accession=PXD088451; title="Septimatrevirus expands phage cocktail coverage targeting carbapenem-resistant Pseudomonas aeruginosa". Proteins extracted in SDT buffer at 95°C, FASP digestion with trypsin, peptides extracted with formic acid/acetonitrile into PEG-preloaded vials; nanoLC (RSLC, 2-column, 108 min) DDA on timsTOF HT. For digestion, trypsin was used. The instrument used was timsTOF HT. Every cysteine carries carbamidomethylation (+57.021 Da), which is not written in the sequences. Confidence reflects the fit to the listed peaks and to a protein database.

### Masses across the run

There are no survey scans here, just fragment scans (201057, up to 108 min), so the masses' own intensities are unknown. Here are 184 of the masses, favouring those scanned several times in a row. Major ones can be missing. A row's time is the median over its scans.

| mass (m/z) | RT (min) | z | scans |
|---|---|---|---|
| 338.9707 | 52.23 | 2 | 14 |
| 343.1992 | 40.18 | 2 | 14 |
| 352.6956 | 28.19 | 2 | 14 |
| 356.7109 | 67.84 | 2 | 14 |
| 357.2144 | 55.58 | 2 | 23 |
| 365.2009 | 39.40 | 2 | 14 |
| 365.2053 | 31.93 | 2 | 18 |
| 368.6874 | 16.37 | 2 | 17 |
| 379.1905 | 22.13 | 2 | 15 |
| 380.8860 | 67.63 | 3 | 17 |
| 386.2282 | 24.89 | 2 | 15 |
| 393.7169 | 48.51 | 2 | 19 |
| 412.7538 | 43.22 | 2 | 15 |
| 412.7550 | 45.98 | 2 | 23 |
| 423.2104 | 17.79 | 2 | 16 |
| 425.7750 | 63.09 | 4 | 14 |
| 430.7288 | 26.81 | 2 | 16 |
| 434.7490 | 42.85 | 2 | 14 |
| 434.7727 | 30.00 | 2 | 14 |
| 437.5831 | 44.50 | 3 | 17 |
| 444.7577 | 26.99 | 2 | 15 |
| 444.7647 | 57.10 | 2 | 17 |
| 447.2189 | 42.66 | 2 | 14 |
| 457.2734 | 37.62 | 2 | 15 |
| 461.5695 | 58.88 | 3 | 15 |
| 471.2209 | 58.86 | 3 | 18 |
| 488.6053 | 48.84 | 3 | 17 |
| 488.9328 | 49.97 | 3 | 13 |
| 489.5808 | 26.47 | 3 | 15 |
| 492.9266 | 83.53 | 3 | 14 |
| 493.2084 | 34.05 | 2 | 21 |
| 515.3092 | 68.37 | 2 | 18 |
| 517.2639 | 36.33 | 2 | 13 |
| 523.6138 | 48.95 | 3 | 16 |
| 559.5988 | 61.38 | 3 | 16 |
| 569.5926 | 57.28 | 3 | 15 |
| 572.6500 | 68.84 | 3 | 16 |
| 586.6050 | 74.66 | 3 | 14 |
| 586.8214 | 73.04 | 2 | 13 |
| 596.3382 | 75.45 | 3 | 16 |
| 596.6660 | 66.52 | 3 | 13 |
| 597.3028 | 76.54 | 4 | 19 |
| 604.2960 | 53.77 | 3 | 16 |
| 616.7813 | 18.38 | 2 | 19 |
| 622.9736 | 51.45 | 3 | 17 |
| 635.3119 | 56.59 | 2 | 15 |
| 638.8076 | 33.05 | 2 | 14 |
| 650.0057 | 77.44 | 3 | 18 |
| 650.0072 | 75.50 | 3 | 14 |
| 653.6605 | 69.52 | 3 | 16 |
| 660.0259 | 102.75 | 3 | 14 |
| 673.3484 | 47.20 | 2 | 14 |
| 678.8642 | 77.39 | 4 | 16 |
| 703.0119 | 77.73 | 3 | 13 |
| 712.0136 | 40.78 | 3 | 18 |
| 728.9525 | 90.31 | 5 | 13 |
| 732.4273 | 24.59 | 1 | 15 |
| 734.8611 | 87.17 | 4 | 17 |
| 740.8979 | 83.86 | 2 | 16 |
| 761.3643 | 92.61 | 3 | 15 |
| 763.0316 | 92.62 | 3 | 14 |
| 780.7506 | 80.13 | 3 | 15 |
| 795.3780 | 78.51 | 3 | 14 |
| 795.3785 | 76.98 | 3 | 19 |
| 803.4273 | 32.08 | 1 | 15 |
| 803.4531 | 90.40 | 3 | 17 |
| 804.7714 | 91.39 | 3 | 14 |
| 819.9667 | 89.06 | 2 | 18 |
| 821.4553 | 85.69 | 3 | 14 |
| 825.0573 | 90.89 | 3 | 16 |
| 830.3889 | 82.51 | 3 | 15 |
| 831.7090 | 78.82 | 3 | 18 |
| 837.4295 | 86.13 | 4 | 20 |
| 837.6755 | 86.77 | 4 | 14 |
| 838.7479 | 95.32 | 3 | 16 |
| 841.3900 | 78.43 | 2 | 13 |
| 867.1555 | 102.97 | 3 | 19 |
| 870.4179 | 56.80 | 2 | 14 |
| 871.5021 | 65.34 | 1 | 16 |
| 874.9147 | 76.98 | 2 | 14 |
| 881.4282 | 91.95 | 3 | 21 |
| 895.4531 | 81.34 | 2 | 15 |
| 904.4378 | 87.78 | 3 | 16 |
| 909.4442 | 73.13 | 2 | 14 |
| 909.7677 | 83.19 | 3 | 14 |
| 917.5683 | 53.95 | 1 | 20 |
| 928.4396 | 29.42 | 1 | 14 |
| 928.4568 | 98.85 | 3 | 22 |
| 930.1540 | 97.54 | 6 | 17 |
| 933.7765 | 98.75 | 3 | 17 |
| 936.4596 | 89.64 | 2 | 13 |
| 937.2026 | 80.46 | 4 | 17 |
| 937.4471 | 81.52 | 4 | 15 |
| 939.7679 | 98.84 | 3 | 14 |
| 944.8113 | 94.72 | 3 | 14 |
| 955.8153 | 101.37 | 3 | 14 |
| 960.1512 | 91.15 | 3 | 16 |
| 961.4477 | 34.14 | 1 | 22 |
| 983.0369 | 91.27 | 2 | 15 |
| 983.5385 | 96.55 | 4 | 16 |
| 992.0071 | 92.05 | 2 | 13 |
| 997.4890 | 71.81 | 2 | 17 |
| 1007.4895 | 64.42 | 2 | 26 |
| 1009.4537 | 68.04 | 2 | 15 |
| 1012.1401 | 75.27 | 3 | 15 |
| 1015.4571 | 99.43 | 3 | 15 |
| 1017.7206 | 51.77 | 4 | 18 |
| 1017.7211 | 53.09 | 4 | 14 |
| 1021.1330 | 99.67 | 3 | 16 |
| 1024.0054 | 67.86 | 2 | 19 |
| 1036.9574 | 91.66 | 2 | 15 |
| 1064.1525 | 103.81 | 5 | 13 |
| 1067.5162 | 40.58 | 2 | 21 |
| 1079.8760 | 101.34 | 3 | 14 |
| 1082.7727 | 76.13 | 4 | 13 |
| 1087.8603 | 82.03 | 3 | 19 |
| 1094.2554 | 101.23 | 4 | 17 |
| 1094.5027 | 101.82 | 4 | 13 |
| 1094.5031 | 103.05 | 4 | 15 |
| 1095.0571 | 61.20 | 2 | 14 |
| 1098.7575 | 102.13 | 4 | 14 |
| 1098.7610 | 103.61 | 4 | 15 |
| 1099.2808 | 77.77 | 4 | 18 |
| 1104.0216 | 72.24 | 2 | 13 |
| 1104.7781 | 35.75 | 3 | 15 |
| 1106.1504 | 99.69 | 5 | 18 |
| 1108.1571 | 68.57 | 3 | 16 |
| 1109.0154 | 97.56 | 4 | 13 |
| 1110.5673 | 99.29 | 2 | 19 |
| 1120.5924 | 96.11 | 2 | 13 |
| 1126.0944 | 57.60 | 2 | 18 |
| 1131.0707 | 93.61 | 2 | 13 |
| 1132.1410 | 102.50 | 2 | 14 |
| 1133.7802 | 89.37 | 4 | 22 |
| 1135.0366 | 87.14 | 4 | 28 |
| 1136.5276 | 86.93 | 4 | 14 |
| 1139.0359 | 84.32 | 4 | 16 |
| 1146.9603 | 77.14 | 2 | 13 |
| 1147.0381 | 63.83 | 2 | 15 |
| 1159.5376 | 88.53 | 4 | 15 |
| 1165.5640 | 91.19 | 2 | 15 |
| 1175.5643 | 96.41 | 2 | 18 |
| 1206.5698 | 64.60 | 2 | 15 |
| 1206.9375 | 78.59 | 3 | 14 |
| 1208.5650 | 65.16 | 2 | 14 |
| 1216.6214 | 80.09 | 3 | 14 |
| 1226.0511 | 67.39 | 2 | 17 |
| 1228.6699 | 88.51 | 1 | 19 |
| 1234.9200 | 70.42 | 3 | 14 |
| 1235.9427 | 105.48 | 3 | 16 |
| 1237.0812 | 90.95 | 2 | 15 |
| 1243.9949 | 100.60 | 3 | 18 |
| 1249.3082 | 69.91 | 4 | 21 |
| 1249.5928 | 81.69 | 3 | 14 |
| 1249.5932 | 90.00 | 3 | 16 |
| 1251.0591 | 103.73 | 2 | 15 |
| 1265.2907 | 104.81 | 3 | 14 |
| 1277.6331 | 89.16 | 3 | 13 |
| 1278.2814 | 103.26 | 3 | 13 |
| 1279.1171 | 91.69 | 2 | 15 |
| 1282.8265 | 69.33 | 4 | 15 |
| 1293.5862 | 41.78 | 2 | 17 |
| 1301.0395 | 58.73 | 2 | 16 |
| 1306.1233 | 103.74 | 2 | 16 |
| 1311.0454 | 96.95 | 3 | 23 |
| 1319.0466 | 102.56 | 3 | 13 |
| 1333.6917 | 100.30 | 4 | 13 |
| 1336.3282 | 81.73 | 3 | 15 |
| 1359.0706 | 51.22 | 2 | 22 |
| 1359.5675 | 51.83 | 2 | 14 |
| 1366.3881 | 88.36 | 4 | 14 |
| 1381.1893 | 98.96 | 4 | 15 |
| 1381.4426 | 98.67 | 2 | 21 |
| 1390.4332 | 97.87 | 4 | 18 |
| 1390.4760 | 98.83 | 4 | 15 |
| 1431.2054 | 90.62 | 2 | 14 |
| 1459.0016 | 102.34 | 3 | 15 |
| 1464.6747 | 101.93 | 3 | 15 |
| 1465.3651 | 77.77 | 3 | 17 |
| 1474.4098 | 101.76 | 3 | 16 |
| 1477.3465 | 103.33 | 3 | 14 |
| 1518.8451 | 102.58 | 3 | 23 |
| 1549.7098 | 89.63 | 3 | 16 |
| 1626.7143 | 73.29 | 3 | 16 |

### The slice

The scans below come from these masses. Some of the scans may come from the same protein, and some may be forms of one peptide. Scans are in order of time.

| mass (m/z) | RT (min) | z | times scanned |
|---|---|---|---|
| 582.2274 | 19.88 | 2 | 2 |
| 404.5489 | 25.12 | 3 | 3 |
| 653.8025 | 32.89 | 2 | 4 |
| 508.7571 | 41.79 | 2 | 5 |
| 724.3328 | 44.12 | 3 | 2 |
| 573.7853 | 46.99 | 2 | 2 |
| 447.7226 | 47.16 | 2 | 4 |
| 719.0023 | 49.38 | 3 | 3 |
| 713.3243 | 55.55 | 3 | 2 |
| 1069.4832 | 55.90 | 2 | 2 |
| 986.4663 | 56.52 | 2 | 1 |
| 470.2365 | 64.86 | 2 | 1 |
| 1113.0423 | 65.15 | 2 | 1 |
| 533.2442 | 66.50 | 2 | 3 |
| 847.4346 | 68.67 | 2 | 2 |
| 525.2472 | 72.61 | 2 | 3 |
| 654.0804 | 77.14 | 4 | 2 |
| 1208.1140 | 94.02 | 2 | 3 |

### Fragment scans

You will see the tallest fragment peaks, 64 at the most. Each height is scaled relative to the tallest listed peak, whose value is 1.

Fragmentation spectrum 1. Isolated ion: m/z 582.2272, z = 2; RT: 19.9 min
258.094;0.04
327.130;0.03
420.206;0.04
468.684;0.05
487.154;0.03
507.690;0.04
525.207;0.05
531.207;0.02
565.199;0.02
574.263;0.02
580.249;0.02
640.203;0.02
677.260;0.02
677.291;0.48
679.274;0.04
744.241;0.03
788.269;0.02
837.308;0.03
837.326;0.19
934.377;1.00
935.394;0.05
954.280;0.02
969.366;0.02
Hits:
  NDPCPCGSEK (99%)
Identified fragments:
  327.130 b(3)
  420.206 y(4)
  487.154 b(4)
  525.207 y(9)^2
  580.249 y(5)
  677.291 y(6)
  744.241 b(6)
  837.326 y(7)
  934.377 y(8)

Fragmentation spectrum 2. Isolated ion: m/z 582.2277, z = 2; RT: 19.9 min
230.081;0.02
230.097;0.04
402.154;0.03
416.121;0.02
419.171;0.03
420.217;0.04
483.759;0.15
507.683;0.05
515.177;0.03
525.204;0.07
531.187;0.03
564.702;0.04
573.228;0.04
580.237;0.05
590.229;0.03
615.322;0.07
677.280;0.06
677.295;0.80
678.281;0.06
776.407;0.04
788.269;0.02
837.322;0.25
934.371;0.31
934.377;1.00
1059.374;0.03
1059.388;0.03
The same precursor as scan 1 and at about the same time. Shared peaks include that scan's y(4), y(5), y(6), y(7), y(8) and y(9)^2.
Hits:
  NDPCPCGSEK (99%)
Identified fragments:
  230.081 b(2)
  419.171 y(7)^2
  420.217 y(4)
  515.177 internal-PCPC
  525.204 y(9)^2
  531.187 internal-PCGSE
  573.228 prec-H2O^2
  580.237 y(5)
  677.295 y(6)
  837.322 y(7)
  934.377 y(8)

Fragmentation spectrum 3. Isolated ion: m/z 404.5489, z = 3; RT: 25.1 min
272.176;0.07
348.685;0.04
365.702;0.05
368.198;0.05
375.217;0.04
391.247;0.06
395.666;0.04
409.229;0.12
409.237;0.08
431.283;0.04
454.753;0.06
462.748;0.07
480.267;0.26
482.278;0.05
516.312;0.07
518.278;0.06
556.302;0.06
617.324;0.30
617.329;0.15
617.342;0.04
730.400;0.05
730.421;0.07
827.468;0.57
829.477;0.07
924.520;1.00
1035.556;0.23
Hits:
  GTEPPLHAHPR (99%)
Identified fragments:
  272.176 y(2)
  365.702 y(6)^2
  409.229 y(3)
  480.267 y(4)
  518.278 y(9)-H2O^2
  556.302 internal-PLHAH
  617.329 y(5)
  730.421 y(6)
  827.468 y(7)
  924.520 y(8)
  1035.556 y(9)-H2O

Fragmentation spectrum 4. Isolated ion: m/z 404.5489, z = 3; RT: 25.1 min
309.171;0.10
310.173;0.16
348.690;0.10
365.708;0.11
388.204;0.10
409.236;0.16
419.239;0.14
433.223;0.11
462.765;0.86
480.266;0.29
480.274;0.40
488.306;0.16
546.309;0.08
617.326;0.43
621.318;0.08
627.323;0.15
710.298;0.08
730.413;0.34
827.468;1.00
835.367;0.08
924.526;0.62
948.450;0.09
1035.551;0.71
Same precursor as scan 3 and at about the same time. The peaks in common include that scan's y(3), y(4), y(5), y(6), y(6)^2, y(7) and y(8).
Hits:
  GTEPPLHAHPR (99%)
Identified fragments:
  309.171 y(5)^2
  365.708 y(6)^2
  409.236 y(3)
  419.239 internal-PLHA
  462.765 y(8)^2
  480.266 y(4)
  617.326 y(5)
  730.413 y(6)
  827.468 y(7)
  924.526 y(8)
  1035.551 y(9)-H2O

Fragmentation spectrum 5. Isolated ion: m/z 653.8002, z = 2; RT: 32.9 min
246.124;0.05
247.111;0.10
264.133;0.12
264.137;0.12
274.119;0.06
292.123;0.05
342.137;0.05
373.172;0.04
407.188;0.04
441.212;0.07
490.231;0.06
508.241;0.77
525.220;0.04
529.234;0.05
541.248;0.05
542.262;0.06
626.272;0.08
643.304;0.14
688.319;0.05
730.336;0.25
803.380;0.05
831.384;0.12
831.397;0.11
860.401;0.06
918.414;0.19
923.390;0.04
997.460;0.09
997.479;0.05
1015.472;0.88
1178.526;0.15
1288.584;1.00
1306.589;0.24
Hits:
  QYPSTSTTVEGH (99%)
Identified fragments:
  264.133 a(2)
  274.119 b(2)-H2O
  292.123 b(2)
  342.137 y(3)
  373.172 internal-PSTS
  407.188 y(8)-H2O^2
  441.212 y(4)
  508.241 y(10)^2
  542.262 y(5)
  643.304 y(6)
  730.336 y(7)
  831.384 y(8)
  918.414 y(9)
  997.460 y(10)-H2O
  1015.472 y(10)
  1178.526 y(11)
  1306.589 prec

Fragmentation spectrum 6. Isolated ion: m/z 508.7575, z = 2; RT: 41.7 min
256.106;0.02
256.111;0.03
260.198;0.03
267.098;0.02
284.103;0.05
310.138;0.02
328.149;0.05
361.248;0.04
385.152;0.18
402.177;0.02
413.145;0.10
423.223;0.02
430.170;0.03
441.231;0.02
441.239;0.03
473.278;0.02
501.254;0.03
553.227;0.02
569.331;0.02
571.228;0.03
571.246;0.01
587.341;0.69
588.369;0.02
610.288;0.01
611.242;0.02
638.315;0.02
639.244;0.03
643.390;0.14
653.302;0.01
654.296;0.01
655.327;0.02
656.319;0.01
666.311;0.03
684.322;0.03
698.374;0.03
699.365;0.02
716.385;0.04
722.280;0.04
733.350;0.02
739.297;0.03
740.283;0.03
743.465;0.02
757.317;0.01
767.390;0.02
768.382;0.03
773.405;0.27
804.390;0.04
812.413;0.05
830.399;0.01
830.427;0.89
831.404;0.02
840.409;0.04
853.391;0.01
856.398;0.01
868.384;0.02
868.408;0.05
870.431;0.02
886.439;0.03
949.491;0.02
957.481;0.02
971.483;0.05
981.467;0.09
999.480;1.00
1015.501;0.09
Hits:
  WGGEPETIK (99%)
Identified fragments:
  260.198 y(2)
  310.138 internal-PET-H2O
  328.149 internal-PET
  361.248 y(3)
  402.177 a(4)
  430.170 b(4)
  441.239 internal-PETI
  569.331 y(5)-H2O
  587.341 y(5)
  698.374 y(6)-H2O
  716.385 y(6)
  757.317 b(7)
  773.405 y(7)
  812.413 y(8)-H2O
  830.427 y(8)

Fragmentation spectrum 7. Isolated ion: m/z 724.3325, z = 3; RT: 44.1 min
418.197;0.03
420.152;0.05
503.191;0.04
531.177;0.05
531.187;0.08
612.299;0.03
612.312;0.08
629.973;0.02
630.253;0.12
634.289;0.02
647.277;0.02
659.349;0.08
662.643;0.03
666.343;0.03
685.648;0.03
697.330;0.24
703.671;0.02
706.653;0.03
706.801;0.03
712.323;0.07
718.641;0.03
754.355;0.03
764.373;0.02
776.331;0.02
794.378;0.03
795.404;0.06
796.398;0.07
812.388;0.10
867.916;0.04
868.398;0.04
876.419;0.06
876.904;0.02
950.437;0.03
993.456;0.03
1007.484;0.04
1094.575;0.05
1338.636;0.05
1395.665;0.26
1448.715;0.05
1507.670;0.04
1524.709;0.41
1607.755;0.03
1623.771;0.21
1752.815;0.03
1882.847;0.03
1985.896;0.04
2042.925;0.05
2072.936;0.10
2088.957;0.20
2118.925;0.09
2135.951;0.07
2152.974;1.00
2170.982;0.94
Hits:
  QGSM[Oxidation]QVEGDEANLHQLENR (99%)
Identified fragments:
  418.197 y(3)
  420.152 b(4)
  531.187 b(5)-NH3
  612.312 y(10)^2
  630.253 b(6)-NH3
  647.277 b(6)
  659.349 y(5)
  662.643 y(17)^3
  712.323 b(7)-CH4SO
  754.355 y(13)-NH3^2
  776.331 b(7)
  796.398 y(6)
  812.388 y(14)^2
  867.916 y(15)-NH3^2
  868.398 b(16)-H2O^2
  876.419 y(15)^2
  993.456 y(17)^2
  1094.575 y(9)
  1338.636 y(11)
  1395.665 y(12)
  1507.670 y(13)-NH3
  1524.709 y(13)
  1623.771 y(14)
  1882.847 b(17)
  1985.896 y(17)
  2042.925 y(18)
  2170.982 prec

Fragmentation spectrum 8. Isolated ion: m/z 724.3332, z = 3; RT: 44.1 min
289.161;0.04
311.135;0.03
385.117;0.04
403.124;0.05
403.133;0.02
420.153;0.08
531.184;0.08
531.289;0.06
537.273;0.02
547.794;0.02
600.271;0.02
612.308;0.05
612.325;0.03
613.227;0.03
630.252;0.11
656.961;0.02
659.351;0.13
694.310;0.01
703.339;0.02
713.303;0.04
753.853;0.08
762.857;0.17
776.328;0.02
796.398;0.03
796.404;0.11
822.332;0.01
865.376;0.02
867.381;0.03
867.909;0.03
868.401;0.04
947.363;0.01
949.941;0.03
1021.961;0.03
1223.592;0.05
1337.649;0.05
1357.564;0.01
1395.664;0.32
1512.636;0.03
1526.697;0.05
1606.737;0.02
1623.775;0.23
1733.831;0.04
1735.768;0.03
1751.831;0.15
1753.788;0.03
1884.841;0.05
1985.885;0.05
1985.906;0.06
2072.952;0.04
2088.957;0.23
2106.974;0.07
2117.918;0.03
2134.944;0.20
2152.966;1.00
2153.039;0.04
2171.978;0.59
The same precursor as scan 7 and at about the same time. Recurring here: scan 7's b(4), b(7), y(5), y(6), y(10)^2, y(12), y(14) and y(17).
Hits:
  QGSM[Oxidation]QVEGDEANLHQLENR (99%)
Identified fragments:
  289.161 y(2)
  403.124 b(4)-NH3
  420.153 b(4)
  531.184 b(5)-NH3
  531.289 y(4)
  547.794 y(9)^2
  612.308 y(10)^2
  630.252 b(6)-NH3
  659.351 y(5)
  753.853 y(13)-H2O^2
  762.857 y(13)^2
  776.328 b(7)
  796.404 y(6)
  867.909 y(15)-NH3^2
  868.401 b(16)-H2O^2
  949.941 y(16)^2
  1021.961 y(18)^2
  1223.592 y(10)
  1357.564 b(13)-H2O
  1395.664 y(12)
  1512.636 b(14)
  1606.737 y(14)-NH3
  1623.775 y(14)
  1733.831 y(15)-H2O
  1735.768 b(16)-H2O
  1751.831 y(15)
  1753.788 b(16)
  1985.906 y(17)

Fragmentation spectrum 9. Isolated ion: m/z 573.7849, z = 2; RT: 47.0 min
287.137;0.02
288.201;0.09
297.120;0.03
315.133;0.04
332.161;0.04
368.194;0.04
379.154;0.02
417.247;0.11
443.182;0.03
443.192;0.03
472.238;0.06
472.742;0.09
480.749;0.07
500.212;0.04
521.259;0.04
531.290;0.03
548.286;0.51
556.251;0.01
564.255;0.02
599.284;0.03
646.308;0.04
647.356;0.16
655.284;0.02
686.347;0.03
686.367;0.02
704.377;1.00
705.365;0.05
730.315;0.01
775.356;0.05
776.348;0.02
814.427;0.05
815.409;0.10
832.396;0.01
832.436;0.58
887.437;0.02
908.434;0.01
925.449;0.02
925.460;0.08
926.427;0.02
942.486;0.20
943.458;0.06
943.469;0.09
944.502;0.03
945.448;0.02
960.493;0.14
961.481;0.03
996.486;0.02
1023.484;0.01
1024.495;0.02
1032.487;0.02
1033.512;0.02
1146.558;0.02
Hits:
  DAQQGVMELR (99%)
Identified fragments:
  287.137 a(3)
  288.201 y(2)
  297.120 b(3)-H2O
  315.133 b(3)
  417.247 y(3)
  443.192 b(4)
  472.238 y(8)-NH3^2
  480.749 y(8)^2
  500.212 b(5)
  548.286 y(4)
  599.284 b(6)
  647.356 y(5)
  686.367 y(6)-H2O
  704.377 y(6)
  730.315 b(7)
  814.427 y(7)-H2O
  815.409 y(7)-NH3
  832.436 y(7)
  942.486 y(8)-H2O
  943.469 y(8)-NH3
  960.493 y(8)
  1146.558 prec

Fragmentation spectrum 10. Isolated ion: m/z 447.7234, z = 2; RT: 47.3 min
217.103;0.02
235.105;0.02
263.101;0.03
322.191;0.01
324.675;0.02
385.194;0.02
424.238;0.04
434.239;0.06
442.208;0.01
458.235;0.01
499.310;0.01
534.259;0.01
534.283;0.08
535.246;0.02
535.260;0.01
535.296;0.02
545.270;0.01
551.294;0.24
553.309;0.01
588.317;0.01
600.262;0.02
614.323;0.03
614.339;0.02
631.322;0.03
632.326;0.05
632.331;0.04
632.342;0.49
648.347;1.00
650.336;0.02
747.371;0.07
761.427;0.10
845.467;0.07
Hits:
  FDPTWTK (95%)
Identified fragments:
  235.105 a(2)
  263.101 b(2)
  434.239 y(3)
  535.296 y(4)
  614.323 y(5)-H2O
  632.342 y(5)
  747.371 y(6)

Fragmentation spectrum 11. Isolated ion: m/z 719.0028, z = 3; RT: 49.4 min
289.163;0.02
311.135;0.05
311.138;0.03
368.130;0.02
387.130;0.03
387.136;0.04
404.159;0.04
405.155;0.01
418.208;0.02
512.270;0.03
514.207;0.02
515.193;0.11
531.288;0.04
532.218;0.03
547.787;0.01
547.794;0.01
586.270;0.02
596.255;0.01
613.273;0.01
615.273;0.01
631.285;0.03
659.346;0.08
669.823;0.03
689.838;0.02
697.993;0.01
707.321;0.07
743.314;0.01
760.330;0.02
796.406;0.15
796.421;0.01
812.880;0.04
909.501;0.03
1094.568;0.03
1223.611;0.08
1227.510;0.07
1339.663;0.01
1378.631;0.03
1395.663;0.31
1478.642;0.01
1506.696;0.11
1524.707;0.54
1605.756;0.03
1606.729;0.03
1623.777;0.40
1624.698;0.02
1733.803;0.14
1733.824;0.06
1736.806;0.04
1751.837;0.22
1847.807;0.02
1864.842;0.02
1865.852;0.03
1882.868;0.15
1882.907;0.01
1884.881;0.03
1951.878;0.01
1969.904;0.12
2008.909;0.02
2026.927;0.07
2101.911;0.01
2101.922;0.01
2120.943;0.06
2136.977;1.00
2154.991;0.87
Compared with scan 7, the neutral mass is about 15.99 Da lighter. The peaks in common include scan 7's y(3), y(5), y(6), y(9), y(12), y(13) and y(14). Shifted by that mass: scan 7's b(4) to 404.159, b(6) to 631.285, b(7) to 760.330, y(17) to 1969.904, y(18) to 2026.927.
Hits:
  QGSMQVEGDEANLHQLENR (99%)
Identified fragments:
  289.163 y(2)
  387.136 b(4)-NH3
  404.159 b(4)
  418.208 y(3)
  512.270 y(8)^2
  514.207 b(5)-H2O
  515.193 b(5)-NH3
  531.288 y(4)
  532.218 b(5)
  547.787 y(9)^2
  613.273 b(6)-H2O
  631.285 b(6)
  659.346 y(5)
  669.823 y(11)^2
  760.330 b(7)
  796.406 y(6)
  1094.568 y(9)
  1223.611 y(10)
  1378.631 y(12)-NH3
  1395.663 y(12)
  1478.642 b(14)-H2O
  1506.696 y(13)-H2O
  1524.707 y(13)
  1605.756 y(14)-H2O
  1606.729 y(14)-NH3
  1623.777 y(14)
  1624.698 b(15)
  1733.824 y(15)-H2O
  1751.837 y(15)
  1864.842 y(16)-H2O
  1865.852 y(16)-NH3
  1882.868 y(16)
  1951.878 y(17)-H2O
  1969.904 y(17)
  2008.909 y(18)-H2O
  2026.927 y(18)
  2154.991 prec

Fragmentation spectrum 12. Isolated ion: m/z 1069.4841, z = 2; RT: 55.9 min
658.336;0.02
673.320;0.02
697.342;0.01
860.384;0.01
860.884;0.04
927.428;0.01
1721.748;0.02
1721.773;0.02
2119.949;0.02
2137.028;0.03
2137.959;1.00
Hits:
  [Gln->pyro-Glu]-QGSMQVEGDEANLHQLENR (60%)
Identified fragments:
  860.884 b(16)^2
  2137.959 prec

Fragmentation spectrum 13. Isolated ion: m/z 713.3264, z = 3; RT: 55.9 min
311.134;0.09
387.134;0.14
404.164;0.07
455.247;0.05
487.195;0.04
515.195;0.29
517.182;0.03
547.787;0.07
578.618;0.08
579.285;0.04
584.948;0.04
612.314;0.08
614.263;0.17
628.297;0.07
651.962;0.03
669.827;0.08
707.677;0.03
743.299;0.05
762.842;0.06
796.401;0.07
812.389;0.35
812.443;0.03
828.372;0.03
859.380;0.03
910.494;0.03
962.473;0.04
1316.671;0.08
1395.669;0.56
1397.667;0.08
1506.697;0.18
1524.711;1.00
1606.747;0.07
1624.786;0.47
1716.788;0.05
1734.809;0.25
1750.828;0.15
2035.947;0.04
Against scan 11, the neutral mass is about 17.03 Da lighter. Recurring here: that scan's y(6), y(9)^2, y(11)^2, y(12) and y(13). Shifted by that mass: scan 11's b(4) to 387.134, b(5) to 515.195, b(6) to 614.263, b(7) to 743.299.
Hits:
  [Gln->pyro-Glu]-QGSMQVEGDEANLHQLENR (99%)
Identified fragments:
  387.134 b(4)
  455.247 y(7)^2
  487.195 a(5)
  515.195 b(5)
  547.787 y(9)^2
  612.314 y(10)^2
  614.263 b(6)
  628.297 y(16)^3
  669.827 y(11)^2
  743.299 b(7)
  762.842 y(13)^2
  796.401 y(6)
  812.389 y(14)^2
  1395.669 y(12)
  1506.697 y(13)-H2O
  1524.711 y(13)
  1606.747 y(14)-NH3
  1734.809 y(15)-NH3

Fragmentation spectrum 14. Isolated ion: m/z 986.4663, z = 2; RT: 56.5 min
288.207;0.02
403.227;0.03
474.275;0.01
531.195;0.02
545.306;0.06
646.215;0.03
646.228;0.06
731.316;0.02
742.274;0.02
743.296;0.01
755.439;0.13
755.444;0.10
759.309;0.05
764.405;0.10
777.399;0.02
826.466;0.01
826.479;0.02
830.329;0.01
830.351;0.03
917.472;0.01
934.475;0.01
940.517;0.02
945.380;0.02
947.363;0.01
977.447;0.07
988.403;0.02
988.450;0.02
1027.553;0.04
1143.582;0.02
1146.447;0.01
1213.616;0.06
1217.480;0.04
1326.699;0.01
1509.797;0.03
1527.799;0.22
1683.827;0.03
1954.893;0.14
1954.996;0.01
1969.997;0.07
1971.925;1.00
Hits:
  CQNQDIADSNAPIAADLR (99%)
Identified fragments:
  288.207 y(2)
  403.227 y(3)
  474.275 y(4)
  531.195 b(4)
  545.306 y(5)
  646.228 b(5)
  731.316 a(6)
  742.274 b(6)-NH3
  755.439 y(7)
  759.309 b(6)
  826.479 y(8)
  830.351 b(7)
  940.517 y(9)
  945.380 b(8)
  977.447 prec-H2O^2
  1027.553 y(10)
  1146.447 b(10)
  1213.616 y(12)
  1217.480 b(11)
  1326.699 y(13)
  1683.827 y(16)
  1971.925 prec

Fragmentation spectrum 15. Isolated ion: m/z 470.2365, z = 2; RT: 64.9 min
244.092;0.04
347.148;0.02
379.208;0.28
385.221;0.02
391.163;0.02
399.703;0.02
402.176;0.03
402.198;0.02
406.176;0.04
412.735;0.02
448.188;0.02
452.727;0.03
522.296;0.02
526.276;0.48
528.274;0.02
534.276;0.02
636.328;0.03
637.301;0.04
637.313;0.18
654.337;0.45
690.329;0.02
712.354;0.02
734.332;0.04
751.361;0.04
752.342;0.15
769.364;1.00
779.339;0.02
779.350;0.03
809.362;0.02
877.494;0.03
Hits:
  GLDQFFGR (90%)
Identified fragments:
  244.092 internal-DQ
  379.208 y(3)
  391.163 internal-DQF
  526.276 y(4)
  637.313 y(5)-NH3
  654.337 y(5)
  690.329 b(6)-H2O
  751.361 y(6)-H2O
  752.342 y(6)-NH3
  769.364 y(6)

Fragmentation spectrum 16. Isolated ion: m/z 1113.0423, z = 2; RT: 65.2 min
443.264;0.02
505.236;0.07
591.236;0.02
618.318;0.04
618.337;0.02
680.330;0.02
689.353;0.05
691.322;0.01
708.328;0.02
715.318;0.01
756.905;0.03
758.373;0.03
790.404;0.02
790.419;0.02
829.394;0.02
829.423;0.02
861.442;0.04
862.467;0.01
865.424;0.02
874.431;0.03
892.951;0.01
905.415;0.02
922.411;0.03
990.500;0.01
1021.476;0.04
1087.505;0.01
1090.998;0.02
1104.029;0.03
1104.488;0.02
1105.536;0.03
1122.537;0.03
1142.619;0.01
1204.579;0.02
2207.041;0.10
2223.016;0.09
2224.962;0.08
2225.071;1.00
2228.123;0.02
Hits:
  AGTVDYTDVVTNQATALSNER (90%)
Identified fragments:
  505.236 y(4)
  618.318 y(5)
  689.353 y(6)
  708.328 b(7)
  790.404 y(7)
  861.442 y(8)
  922.411 b(9)
  1021.476 b(10)
  1104.029 prec-H2O^2
  1122.537 b(11)
  1204.579 y(11)
  2225.071 prec

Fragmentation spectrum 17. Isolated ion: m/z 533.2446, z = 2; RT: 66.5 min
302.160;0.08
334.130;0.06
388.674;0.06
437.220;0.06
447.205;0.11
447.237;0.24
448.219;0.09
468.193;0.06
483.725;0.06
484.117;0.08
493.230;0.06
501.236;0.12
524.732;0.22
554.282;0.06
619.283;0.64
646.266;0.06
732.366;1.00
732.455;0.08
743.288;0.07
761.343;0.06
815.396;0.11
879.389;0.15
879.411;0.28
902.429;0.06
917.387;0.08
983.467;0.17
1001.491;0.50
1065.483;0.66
Hits:
  WM[Oxidation]LGDWGGK (98%)
Identified fragments:
  447.205 b(3)
  447.237 y(4)
  524.732 prec-NH3^2
  619.283 y(6)
  732.366 y(7)
  1065.483 prec

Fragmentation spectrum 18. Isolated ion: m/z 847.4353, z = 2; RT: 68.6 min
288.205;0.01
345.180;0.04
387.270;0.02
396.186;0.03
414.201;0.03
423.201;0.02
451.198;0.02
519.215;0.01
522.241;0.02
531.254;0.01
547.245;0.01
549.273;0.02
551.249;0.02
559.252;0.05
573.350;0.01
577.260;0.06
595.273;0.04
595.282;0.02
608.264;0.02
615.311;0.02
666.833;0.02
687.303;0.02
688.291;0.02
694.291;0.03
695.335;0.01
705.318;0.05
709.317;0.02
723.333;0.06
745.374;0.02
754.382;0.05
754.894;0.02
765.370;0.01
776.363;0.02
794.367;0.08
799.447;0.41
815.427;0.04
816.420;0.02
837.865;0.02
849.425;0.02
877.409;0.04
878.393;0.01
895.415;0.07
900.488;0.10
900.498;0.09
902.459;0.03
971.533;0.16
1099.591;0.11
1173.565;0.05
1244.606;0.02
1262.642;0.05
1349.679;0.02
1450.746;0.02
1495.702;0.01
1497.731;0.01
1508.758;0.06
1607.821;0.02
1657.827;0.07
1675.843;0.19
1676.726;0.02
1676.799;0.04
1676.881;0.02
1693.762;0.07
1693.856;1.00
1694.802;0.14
Hits:
  SVGTSYQATPEWVLR (99%)
Identified fragments:
  288.205 y(2)
  345.180 b(4)
  387.270 y(3)
  414.201 b(5)-H2O
  573.350 y(4)
  577.260 b(6)-H2O
  595.273 b(6)
  666.833 y(11)-NH3^2
  695.335 a(7)
  705.318 b(7)-H2O
  723.333 b(7)
  745.374 y(13)-H2O^2
  754.382 y(13)^2
  776.363 b(8)-H2O
  794.367 b(8)
  799.447 y(6)
  877.409 b(9)-H2O
  878.393 b(9)-NH3
  895.415 b(9)
  900.498 y(7)
  971.533 y(8)
  1099.591 y(9)
  1262.642 y(10)
  1349.679 y(11)
  1450.746 y(12)
  1693.856 prec

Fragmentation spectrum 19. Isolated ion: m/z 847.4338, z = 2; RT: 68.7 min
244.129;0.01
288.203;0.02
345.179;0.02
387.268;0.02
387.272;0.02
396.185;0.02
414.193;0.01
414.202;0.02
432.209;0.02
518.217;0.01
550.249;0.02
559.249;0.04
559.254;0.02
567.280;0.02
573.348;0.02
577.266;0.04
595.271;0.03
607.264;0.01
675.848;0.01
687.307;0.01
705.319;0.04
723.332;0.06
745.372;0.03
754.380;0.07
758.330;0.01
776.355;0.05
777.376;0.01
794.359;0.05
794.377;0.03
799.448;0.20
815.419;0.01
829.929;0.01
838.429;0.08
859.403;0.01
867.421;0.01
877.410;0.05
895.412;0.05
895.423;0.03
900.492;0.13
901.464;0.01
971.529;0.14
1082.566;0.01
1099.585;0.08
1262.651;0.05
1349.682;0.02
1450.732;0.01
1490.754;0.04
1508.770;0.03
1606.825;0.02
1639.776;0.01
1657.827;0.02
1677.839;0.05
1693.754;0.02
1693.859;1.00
The same precursor as scan 18 and at about the same time. Shared peaks include scan 18's y(6), y(7), y(8), y(9), y(10), y(11), y(12) and y(13)^2.
Hits:
  SVGTSYQATPEWVLR (99%)
Identified fragments:
  244.129 b(3)
  288.203 y(2)
  345.179 b(4)
  387.272 y(3)
  414.202 b(5)-H2O
  432.209 b(5)
  567.280 a(6)
  573.348 y(4)
  577.266 b(6)-H2O
  595.271 b(6)
  705.319 b(7)-H2O
  723.332 b(7)
  745.372 y(13)-H2O^2
  754.380 y(13)^2
  776.355 b(8)-H2O
  794.359 b(8)
  799.448 y(6)
  838.429 prec-H2O^2
  867.421 a(9)
  877.410 b(9)-H2O
  895.412 b(9)
  900.492 y(7)
  971.529 y(8)
  1082.566 y(9)-NH3
  1099.585 y(9)
  1262.651 y(10)
  1349.682 y(11)
  1450.732 y(12)
  1606.825 y(14)
  1693.859 prec

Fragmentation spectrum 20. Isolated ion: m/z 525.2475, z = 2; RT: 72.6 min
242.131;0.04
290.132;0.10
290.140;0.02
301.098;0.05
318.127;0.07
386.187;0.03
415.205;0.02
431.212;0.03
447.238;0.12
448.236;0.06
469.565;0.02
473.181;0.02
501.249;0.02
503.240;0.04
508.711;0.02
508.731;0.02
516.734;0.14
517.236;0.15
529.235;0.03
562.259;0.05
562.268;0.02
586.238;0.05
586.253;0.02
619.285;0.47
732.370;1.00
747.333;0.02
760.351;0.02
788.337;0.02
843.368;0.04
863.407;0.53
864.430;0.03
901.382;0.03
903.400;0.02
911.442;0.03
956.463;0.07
Relative to scan 17, this peptide measures about 15.99 Da lighter. Shared peaks include scan 17's y(4), y(6) and y(7). Shifted by that mass: scan 17's b(3) to 431.212.
Hits:
  WMLGDWGGK (99%)
Identified fragments:
  290.132 a(2)
  318.127 b(2)
  431.212 b(3)
  447.238 y(4)
  516.734 prec-NH3^2
  517.236 prec-NH3^2 M+1
  562.259 y(5)
  619.285 y(6)
  732.370 y(7)
  863.407 y(8)

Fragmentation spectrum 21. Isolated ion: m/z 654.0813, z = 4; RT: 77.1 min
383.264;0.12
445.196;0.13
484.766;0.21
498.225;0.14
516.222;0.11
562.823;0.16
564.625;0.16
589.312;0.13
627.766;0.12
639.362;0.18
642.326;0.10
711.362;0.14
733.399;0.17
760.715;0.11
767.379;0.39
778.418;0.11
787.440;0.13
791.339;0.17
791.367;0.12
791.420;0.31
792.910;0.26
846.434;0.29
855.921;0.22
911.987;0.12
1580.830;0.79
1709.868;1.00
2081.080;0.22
Hits:
  SEVEAFQLEN[Deamidated]GMGVLLKPTEQHR (85%)
Identified fragments:
  383.264 internal-GVLL
  445.196 b(4)
  498.225 b(5)-H2O
  516.222 b(5)
  639.362 y(11)^2
  733.399 y(13)^2
  767.379 y(6)
  791.367 b(7)
  846.434 y(15)-H2O^2
  911.987 y(16)^2
  1580.830 y(14)
  1709.868 y(15)
  2081.080 y(18)-NH3

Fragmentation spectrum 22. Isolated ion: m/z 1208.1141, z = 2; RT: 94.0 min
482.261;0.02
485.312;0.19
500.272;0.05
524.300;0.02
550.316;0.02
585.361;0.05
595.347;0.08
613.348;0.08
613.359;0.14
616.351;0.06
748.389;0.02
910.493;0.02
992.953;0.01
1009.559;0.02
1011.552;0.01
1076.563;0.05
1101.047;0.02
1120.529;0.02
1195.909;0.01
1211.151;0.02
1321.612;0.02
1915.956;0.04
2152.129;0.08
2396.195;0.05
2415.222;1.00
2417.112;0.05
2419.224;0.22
Hits:
  LTVADLPAEVSLSDADAMMPQLK (90%)
Identified fragments:
  482.261 b(5)-H2O
  485.312 y(4)
  500.272 b(5)
  585.361 a(6)
  595.347 b(6)-H2O
  613.359 b(6)
  616.351 y(5)
  910.493 b(9)
  1009.559 b(10)
  1101.047 y(21)^2
  1915.956 y(18)
  2415.222 prec

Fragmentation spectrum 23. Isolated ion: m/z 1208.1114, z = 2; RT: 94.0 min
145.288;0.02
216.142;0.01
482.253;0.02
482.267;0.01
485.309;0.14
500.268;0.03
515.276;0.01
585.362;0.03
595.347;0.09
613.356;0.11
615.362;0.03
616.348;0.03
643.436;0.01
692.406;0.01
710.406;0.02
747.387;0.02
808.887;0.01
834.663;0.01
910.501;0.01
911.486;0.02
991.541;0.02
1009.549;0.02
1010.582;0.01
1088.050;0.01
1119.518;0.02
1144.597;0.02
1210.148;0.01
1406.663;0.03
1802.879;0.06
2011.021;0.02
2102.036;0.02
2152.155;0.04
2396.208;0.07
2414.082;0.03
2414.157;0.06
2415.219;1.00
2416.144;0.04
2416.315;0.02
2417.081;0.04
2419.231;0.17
Same precursor as scan 22 and at about the same time. Shared peaks include that scan's b(5), b(6), b(9), b(10), y(4) and y(5).
Hits:
  LTVADLPAEVSLSDADAMMPQLK (90%)
Identified fragments:
  482.267 b(5)-H2O
  485.309 y(4)
  500.268 b(5)
  585.362 a(6)
  595.347 b(6)-H2O
  613.356 b(6)
  616.348 y(5)
  692.406 b(7)-H2O
  710.406 b(7)
  747.387 y(6)
  808.887 y(15)-H2O^2
  910.501 b(9)
  991.541 b(10)-H2O
  1009.549 b(10)
  1119.518 y(10)
  1406.663 y(13)
  1802.879 y(17)
  2102.036 y(20)
  2415.219 prec

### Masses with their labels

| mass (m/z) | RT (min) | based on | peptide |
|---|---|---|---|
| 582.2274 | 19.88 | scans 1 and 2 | NDPCPCGSEK |
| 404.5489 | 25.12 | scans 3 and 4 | GTEPPLHAHPR |
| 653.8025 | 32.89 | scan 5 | QYPSTSTTVEGH |
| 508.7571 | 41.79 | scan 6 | WGGEPETIK |
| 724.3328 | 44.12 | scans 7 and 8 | QGSM[Oxidation]QVEGDEANLHQLENR |
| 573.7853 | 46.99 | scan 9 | DAQQGVMELR |
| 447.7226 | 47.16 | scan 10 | FDPTWTK |
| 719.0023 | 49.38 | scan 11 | QGSMQVEGDEANLHQLENR |
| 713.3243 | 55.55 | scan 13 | [Gln->pyro-Glu]-QGSMQVEGDEANLHQLENR |
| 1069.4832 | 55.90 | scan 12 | [Gln->pyro-Glu]-QGSMQVEGDEANLHQLENR (uncertain) |
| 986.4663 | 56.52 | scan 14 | CQNQDIADSNAPIAADLR |
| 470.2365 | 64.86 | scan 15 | GLDQFFGR |
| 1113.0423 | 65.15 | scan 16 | AGTVDYTDVVTNQATALSNER |
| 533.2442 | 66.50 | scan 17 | WM[Oxidation]LGDWGGK |
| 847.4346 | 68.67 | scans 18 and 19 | SVGTSYQATPEWVLR |
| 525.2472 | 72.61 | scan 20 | WMLGDWGGK |
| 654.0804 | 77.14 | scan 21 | SEVEAFQLEN[Deamidated]GMGVLLKPTEQHR |
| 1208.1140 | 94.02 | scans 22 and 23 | LTVADLPAEVSLSDADAMMPQLK |